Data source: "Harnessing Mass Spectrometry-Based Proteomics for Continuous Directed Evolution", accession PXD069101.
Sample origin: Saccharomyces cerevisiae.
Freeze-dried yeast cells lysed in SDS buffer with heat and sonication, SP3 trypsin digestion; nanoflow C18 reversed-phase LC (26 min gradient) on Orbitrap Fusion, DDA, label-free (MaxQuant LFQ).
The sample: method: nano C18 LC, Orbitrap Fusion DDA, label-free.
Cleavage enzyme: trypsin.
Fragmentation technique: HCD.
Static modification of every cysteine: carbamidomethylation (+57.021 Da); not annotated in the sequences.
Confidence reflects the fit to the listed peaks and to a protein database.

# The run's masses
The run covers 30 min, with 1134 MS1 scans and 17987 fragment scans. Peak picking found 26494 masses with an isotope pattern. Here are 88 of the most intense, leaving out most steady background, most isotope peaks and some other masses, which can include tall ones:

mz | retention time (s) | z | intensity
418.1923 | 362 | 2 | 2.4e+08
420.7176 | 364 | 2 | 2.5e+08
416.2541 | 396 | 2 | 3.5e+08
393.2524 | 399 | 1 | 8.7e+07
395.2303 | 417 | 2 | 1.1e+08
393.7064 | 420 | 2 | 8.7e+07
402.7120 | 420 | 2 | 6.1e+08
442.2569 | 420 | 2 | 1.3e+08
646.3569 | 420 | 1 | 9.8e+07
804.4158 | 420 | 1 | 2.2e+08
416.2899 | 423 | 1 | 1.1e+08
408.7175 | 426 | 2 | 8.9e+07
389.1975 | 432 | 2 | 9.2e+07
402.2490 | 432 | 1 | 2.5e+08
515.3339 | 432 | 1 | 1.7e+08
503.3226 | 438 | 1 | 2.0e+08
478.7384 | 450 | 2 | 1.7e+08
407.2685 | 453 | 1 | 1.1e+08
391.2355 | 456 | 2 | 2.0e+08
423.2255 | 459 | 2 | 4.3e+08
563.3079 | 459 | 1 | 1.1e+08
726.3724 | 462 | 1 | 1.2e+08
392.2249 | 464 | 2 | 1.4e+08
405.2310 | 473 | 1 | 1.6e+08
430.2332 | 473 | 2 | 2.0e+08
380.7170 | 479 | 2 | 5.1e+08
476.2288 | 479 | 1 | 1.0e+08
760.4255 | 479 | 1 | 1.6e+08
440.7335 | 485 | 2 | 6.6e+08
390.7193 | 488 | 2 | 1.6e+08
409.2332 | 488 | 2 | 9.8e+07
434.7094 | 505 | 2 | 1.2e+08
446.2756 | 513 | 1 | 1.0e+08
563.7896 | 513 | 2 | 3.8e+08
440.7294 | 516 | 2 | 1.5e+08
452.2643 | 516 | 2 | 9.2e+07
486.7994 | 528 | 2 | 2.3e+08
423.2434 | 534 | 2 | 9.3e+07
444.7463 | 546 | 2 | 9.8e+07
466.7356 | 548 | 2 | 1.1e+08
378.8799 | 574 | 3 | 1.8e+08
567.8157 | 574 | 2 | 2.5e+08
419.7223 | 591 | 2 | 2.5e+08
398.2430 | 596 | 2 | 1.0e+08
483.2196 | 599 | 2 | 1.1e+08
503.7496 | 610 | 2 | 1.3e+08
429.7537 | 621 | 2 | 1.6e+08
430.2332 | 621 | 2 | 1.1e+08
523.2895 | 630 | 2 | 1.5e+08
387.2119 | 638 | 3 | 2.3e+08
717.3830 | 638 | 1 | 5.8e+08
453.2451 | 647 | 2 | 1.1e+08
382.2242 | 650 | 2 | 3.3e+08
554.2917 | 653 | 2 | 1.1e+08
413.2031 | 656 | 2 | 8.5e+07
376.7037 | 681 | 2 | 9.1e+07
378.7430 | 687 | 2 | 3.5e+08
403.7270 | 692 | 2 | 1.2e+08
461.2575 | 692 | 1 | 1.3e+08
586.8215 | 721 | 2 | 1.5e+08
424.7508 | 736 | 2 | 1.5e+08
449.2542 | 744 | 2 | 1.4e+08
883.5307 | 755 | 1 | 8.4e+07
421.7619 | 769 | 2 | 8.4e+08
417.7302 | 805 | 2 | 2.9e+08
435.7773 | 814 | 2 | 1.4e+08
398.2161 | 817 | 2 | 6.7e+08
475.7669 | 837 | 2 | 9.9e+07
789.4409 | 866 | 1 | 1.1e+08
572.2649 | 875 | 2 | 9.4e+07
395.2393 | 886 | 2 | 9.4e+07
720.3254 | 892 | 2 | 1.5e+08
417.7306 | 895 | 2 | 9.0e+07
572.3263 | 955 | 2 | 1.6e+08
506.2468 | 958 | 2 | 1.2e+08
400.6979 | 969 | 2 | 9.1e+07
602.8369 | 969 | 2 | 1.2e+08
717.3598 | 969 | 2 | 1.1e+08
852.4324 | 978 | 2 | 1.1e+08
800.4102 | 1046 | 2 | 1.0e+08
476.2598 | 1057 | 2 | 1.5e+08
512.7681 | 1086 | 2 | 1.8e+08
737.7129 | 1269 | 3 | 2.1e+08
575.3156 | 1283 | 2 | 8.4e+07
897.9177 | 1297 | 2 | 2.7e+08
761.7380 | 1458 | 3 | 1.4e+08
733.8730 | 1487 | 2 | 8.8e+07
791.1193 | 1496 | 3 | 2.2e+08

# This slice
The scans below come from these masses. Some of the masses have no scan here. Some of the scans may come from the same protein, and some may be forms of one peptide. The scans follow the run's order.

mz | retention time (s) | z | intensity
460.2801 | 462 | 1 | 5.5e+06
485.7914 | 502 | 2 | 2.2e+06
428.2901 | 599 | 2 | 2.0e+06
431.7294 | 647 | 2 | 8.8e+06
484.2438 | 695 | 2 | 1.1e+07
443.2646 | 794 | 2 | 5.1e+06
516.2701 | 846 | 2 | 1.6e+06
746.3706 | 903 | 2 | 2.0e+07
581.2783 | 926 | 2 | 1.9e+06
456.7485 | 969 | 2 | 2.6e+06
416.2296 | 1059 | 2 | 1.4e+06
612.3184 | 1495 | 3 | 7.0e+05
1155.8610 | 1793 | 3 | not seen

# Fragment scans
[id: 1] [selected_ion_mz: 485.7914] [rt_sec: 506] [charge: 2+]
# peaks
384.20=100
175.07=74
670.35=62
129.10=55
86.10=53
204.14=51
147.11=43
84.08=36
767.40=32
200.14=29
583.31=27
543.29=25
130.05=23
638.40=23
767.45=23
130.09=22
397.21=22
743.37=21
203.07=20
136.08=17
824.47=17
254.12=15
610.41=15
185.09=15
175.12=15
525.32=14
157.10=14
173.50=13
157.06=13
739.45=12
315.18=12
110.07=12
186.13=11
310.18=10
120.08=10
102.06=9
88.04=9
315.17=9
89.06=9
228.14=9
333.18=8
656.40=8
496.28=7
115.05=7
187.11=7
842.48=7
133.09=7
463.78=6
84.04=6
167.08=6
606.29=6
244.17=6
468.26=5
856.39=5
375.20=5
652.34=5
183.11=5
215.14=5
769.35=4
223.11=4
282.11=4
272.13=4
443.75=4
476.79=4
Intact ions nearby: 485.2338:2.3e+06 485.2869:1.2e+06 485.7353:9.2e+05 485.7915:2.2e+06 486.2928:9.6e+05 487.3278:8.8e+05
Interpretation: TGRPLIEGK
Reliability: near certain
Annotated peaks: imm(E-H2O) = 84.04, imm(K-NH3) = 84.08, imm(L/I) = 86.10, imm(E) = 102.06, y1-H2O+ = 129.10, y1-NH3+ = 130.09, y1+ = 147.11, y2-H2O+ = 186.13, y2-NH3+ = 187.11, y2+ = 204.14, y3-H2O+ = 315.17, b3+ = 315.18, y3+ = 333.18, parent-H2O++ = 476.79, b5+ = 525.32, a6+ = 610.41, b6+ = 638.40, y6+ = 656.40, a7+ = 739.45, b7+ = 767.45, b8+ = 824.47

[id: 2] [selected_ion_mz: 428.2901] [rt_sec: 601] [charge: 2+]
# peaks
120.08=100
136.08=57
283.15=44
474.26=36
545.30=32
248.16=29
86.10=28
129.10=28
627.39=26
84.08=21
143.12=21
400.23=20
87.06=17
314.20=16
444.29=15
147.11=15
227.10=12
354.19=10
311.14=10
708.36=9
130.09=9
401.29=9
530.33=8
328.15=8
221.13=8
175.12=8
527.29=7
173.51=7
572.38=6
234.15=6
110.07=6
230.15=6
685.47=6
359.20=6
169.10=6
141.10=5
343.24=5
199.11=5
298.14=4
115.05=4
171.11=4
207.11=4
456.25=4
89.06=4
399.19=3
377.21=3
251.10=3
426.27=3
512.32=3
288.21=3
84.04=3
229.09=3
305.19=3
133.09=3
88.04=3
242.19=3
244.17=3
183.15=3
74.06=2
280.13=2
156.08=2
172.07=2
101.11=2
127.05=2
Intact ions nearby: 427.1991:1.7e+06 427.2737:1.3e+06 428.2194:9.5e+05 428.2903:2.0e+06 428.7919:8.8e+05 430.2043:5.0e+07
Interpretation: KLGIPLSK
Reliability: likely
Runners-up: GLIKSPIK, long shot
Annotated peaks, assuming the first: imm(K-NH3) = 84.08, imm(L/I) = 86.10, a1+ = 101.11, y1-H2O+ = 129.10, y1-NH3+ = 130.09, y1+ = 147.11, y2+ = 234.15, b2+ = 242.19, y4-H2O+ = 426.27, y4+ = 444.29

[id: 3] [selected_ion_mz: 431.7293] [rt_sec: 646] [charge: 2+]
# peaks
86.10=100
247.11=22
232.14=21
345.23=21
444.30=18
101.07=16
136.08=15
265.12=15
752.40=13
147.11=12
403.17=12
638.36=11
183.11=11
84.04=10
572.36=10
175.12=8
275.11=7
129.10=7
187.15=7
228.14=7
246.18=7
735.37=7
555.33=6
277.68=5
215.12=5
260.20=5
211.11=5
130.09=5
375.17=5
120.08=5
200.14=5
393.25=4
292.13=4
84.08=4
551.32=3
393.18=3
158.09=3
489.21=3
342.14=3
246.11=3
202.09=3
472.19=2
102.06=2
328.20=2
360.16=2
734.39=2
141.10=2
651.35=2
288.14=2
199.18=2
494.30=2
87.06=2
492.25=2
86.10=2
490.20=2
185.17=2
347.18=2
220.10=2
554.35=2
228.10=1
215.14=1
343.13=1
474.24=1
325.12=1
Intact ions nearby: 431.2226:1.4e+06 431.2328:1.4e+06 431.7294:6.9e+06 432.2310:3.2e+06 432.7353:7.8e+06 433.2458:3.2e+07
Interpretation: TLCNNIK
Reliability: toss-up
Annotated peaks: imm(K-NH3) = 84.08, imm(L/I) = 86.10, imm(N) = 87.06, y1-H2O+ = 129.10, y1-NH3+ = 130.09, y1+ = 147.11, a2+ = 187.15, b2+ = 215.14, y2+ = 260.20, a3+ = 347.18, b3+ = 375.17, b4-NH3+ = 472.19, b4+ = 489.21

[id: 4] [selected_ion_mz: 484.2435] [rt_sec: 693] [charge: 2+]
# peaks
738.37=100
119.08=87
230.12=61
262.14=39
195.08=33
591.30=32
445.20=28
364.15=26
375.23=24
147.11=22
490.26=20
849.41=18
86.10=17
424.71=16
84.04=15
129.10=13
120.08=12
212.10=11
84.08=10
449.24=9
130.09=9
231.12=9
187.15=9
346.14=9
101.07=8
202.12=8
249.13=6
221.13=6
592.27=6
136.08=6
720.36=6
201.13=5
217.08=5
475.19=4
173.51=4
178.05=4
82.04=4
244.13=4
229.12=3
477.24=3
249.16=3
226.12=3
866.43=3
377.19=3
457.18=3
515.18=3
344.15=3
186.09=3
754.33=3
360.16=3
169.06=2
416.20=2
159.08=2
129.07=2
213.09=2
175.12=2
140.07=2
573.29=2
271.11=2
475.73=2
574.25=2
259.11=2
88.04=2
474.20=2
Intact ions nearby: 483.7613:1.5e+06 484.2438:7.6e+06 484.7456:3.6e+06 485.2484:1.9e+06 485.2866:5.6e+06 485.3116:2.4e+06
Interpretation: TQFTDIDK
Reliability: near certain
Annotated peaks: imm(Q-NH3) = 84.04, imm(K-NH3) = 84.08, imm(L/I) = 86.10, imm(D) = 88.04, imm(Q) = 101.07, imm(F) = 120.08, y1-H2O+ = 129.10, y1-NH3+ = 130.09, y1+ = 147.11, int(DI-CO) = 201.13, a2+ = 202.12, b2-H2O+ = 212.10, b2-NH3+ = 213.09, int(TD) = 217.08, int(FT-CO) = 221.13, int(DI) = 229.12, b2+ = 230.12, int(FT-H2O) = 231.12, y2-H2O+ = 244.13, int(FT) = 249.13, y2+ = 262.14, int(DID) = 344.15, int(FTD-H2O) = 346.14, b3-NH3+ = 360.16, int(FTD) = 364.15, y3+ = 375.23, b3+ = 377.19, y7-H2O++ = 424.71, parent-NH3++ = 475.73, int(FTDI) = 477.24, y4+ = 490.26, y5-H2O+ = 573.29, y5+ = 591.30, y6-H2O+ = 720.36, y6+ = 738.37, y7-NH3+ = 849.41, y7+ = 866.43

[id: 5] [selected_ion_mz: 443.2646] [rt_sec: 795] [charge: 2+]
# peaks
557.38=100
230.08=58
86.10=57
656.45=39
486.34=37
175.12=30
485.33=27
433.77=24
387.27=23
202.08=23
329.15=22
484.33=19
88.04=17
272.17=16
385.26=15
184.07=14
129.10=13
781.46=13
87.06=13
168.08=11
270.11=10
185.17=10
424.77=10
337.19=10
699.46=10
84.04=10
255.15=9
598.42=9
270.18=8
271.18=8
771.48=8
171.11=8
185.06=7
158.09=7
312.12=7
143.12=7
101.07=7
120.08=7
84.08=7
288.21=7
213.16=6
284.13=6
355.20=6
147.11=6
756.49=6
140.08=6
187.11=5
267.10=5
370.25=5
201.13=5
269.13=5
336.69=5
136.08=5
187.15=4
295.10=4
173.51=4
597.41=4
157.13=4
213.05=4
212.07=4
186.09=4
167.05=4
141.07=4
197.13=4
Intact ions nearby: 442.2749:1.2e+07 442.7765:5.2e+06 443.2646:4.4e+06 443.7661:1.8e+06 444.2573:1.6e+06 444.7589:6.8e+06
Interpretation: NDVAVVLR
Reliability: near certain
Annotated peaks: imm(L/I) = 86.10, a1+ = 87.06, imm(D) = 88.04, int(VA-CO) = 143.12, y1-NH3+ = 158.09, int(VA) = 171.11, y1+ = 175.12, int(VL-CO) = 185.17, a2+ = 202.08, b2-H2O+ = 212.07, b2-NH3+ = 213.05, int(VL) = 213.16, b2+ = 230.08, int(VAV) = 270.18, y2-NH3+ = 271.18, y2+ = 288.21, b3-NH3+ = 312.12, b3+ = 329.15, y3-NH3+ = 370.25, y3+ = 387.27, y4+ = 486.34, y5+ = 557.38, y6+ = 656.45, y7+ = 771.48

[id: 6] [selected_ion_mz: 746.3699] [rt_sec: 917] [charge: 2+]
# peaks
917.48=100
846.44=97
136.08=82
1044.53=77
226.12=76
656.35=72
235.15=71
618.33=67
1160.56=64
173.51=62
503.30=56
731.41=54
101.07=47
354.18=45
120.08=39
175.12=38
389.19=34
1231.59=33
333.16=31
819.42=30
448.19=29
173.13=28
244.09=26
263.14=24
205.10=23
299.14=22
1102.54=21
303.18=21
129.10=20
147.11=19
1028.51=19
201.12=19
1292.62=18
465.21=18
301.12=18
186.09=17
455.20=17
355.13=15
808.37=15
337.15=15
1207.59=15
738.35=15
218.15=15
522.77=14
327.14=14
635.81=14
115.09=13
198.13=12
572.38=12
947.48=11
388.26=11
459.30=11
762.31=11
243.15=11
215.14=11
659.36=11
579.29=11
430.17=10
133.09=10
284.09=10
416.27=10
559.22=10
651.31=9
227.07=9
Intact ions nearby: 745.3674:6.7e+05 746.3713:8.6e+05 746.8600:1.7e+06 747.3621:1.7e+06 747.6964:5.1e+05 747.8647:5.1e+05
Interpretation: QDGFQQPQAFTPK
Reliability: toss-up
Annotated peaks: a1+ = 101.07, imm(F) = 120.08, y1-H2O+ = 129.10, y1+ = 147.11, b2-NH3+ = 227.07, b2+ = 244.09, b3-NH3+ = 284.09, b3+ = 301.12, b4-H2O+ = 430.17, b4+ = 448.19, b5-NH3+ = 559.22

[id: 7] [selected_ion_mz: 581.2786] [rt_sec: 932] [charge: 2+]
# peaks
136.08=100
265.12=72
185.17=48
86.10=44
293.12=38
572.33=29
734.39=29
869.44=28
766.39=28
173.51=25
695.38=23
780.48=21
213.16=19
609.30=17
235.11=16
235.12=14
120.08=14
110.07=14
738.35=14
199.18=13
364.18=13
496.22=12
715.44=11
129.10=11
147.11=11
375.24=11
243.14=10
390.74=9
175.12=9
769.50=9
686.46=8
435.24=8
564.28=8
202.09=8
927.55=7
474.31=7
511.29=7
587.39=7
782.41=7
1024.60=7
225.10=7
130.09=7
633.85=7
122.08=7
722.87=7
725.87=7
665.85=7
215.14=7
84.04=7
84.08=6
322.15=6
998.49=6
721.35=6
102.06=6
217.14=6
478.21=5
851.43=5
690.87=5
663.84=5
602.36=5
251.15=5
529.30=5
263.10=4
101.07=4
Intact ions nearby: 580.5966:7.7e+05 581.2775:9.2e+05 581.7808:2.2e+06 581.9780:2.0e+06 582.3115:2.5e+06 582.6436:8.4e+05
Interpretation: YESSPSHIEL
Reliability: near certain
Annotated peaks: imm(E-H2O) = 84.04, imm(L/I) = 86.10, imm(E) = 102.06, imm(H) = 110.07, imm(Y) = 136.08, y2-H2O+ = 243.14, a2+ = 265.12, b2+ = 293.12, int(PSH) = 322.15, int(PSHI) = 435.24, y4+ = 511.29, int(PSHIE) = 564.28, y6+ = 695.38, y7+ = 782.41, y8-H2O+ = 851.43, y8+ = 869.44, y9+ = 998.49

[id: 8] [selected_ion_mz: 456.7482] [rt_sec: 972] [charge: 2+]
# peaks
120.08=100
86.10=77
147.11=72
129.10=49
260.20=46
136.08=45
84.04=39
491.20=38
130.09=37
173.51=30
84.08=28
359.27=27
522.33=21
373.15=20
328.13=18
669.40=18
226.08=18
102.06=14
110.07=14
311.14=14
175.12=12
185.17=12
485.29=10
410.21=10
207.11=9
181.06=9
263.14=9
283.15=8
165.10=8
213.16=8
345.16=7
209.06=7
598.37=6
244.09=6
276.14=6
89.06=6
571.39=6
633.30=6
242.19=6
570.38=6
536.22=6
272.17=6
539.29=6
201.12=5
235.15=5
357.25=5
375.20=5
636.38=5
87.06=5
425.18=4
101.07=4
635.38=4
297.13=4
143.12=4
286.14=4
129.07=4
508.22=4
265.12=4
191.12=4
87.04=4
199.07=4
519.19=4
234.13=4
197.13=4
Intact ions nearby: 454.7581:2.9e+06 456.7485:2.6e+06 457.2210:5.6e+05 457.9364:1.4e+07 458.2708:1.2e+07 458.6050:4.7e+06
Interpretation: ENFYVIK
Reliability: near certain
Annotated peaks: imm(E-H2O) = 84.04, imm(K-NH3) = 84.08, imm(L/I) = 86.10, imm(N) = 87.06, a1+ = 102.06, imm(F) = 120.08, y1-H2O+ = 129.10, y1-NH3+ = 130.09, imm(Y) = 136.08, y1+ = 147.11, int(VI-CO) = 185.17, int(VI) = 213.16, b2-H2O+ = 226.08, int(YV-CO) = 235.15, y2-H2O+ = 242.19, b2+ = 244.09, y2+ = 260.20, int(YV) = 263.14, int(FY-CO) = 283.15, int(FY) = 311.14, y3+ = 359.27, b3-H2O+ = 373.15, int(FYV) = 410.21, int(NFY) = 425.18, y4+ = 522.33, b4-H2O+ = 536.22, y5+ = 669.40

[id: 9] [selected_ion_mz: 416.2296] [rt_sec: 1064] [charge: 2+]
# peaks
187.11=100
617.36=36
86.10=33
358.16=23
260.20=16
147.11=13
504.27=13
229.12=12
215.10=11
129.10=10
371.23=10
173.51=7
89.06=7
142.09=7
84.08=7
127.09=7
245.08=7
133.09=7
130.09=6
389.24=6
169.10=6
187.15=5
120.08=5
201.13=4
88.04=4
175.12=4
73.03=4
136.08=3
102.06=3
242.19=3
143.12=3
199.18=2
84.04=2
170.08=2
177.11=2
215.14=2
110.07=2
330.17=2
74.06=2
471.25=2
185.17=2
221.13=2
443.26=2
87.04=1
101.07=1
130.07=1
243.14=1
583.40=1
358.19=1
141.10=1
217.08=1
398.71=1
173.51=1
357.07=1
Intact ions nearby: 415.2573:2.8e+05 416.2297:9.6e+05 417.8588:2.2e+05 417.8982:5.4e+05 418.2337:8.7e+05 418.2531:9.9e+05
Interpretation: DVLDELK
Reliability: very likely
Annotated peaks: imm(E-H2O) = 84.04, imm(K-NH3) = 84.08, imm(L/I) = 86.10, a1+ = 88.04, imm(E) = 102.06, y1-H2O+ = 129.10, y1-NH3+ = 130.09, y1+ = 147.11, a2+ = 187.11, int(LD-CO) = 201.13, b2+ = 215.10, int(EL-CO) = 215.14, int(DE-CO) = 217.08, int(LD) = 229.12, y2-H2O+ = 242.19, int(EL) = 243.14, int(DE) = 245.08, y2+ = 260.20, int(LDE) = 358.16, y3-H2O+ = 371.23, y3+ = 389.24, int(LDEL) = 471.25, y4+ = 504.27, y5+ = 617.36

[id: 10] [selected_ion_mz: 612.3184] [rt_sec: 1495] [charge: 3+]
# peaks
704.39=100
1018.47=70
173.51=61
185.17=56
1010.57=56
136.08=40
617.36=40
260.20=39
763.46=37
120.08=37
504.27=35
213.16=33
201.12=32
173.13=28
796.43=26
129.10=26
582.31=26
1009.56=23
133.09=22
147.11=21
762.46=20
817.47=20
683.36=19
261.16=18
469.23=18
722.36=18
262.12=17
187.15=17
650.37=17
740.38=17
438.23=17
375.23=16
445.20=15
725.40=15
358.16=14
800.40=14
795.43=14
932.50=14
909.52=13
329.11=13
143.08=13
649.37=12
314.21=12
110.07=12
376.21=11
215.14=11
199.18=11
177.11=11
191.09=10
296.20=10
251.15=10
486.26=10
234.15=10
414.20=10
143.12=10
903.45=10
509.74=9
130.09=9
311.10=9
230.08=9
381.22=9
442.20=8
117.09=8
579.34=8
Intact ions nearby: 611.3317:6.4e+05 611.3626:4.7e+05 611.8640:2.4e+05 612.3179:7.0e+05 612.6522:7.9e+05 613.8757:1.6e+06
Interpretation: SMLHLTGYDLSIEDLK
Reliability: near certain
Annotated peaks: imm(H) = 110.07, y1-H2O+ = 129.10, y1-NH3+ = 130.09, imm(Y) = 136.08, y1+ = 147.11, int(LS-CO) = 173.13, int(LT-CO) = 187.15, a2+ = 191.09, int(LS) = 201.12, int(LT) = 215.14, int(LH) = 251.15, y2+ = 260.20, int(LSI-H2O) = 296.20, int(LSI) = 314.21, int(IED) = 358.16, y3+ = 375.23, int(SIED) = 445.20, b4+ = 469.23, y4-H2O+ = 486.26, y4+ = 504.27, b9++ = 509.74, b5+ = 582.31, y5+ = 617.36, b6+ = 683.36, y6+ = 704.39, b7+ = 740.38, y7+ = 817.47, b8+ = 903.45, y8+ = 932.50, b9+ = 1018.47

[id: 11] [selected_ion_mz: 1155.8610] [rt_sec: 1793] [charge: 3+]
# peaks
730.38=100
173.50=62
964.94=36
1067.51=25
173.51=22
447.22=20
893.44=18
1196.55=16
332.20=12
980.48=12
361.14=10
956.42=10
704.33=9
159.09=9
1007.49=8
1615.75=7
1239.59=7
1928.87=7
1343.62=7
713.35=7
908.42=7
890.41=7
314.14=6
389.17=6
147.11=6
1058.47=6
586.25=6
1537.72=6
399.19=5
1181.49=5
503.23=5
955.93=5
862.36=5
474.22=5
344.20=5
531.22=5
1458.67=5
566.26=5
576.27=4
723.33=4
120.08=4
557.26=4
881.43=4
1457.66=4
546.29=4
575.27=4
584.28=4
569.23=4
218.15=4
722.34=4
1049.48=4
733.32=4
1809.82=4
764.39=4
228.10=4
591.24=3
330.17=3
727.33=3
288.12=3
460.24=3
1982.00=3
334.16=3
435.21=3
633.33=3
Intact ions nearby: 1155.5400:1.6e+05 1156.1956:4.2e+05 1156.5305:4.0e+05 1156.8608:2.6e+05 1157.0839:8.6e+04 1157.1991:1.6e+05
Interpretation: GSTDITFWVGETGWPTDGTNFESSYPSVDNAK
Reliability: near certain
Annotated peaks: imm(F) = 120.08, y1+ = 147.11, imm(W) = 159.09, y2+ = 218.15, b3-H2O+ = 228.10, int(GET) = 288.12, int(PTD) = 314.14, int(TDI) = 330.17, y3+ = 332.20, int(FW) = 334.16, b4+ = 361.14, int(PSVD) = 399.19, int(TFW) = 435.21, y4+ = 447.22, b5+ = 474.22, y5+ = 546.29, b6-H2O+ = 557.26, b6+ = 575.27, int(PSVDNA) = 584.28, int(PTDGTN) = 586.25, y6+ = 633.33, b7-H2O+ = 704.33, y7-NH3+ = 713.35, b7+ = 722.34, y7+ = 730.38, b8-H2O+ = 890.41, y8+ = 893.44, b8+ = 908.42, y18-H2O++ = 955.93, y18-NH3++ = 956.42, y18++ = 964.94, y9+ = 980.48, b9+ = 1007.49, y10+ = 1067.51, y11+ = 1196.55, y12+ = 1343.62, y13+ = 1457.66, y13+ iso1 = 1458.67, b14+ = 1537.72, y15+ = 1615.75, y18+ = 1928.87

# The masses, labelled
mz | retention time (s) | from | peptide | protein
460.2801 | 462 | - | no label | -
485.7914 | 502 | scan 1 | TGRPLIEGK | HSP31
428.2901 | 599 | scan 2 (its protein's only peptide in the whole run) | KLGIPLSK (uncertain) | PRS4, if the peptide is right (rests on one peptide)
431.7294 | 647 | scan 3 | TLCNNIK (only a guess) | YIL152W, if the peptide is right
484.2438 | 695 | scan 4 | TQFTDIDK | TKL1
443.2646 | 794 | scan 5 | NDVAVVLR | SUI2
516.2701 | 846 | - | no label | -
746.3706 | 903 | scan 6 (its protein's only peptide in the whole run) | QDGFQQPQAFTPK (only a guess) | SFB3, if the peptide is right (rests on one peptide)
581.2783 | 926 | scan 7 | YESSPSHIEL | RPL17A (or a close relative)
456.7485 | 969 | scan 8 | ENFYVIK | ENT2
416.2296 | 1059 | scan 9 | DVLDELK | SUI2
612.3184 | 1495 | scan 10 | SMLHLTGYDLSIEDLK | TKL1
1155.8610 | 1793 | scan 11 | GSTDITFWVGETGWPTDGTNFESSYPSVDNAK | BGL2

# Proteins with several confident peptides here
- Scans 4 and 10: 2 peptides of Transketolase 1 (TKL1, P23254). These scans cover residues 2-9 and 76-91 of its 680 residues.
- Scans 5 and 9: 2 peptides of Eukaryotic translation initiation factor 2 subunit alpha (SUI2, P20459). These scans cover residues 68-75 and 164-170 of its 304 residues.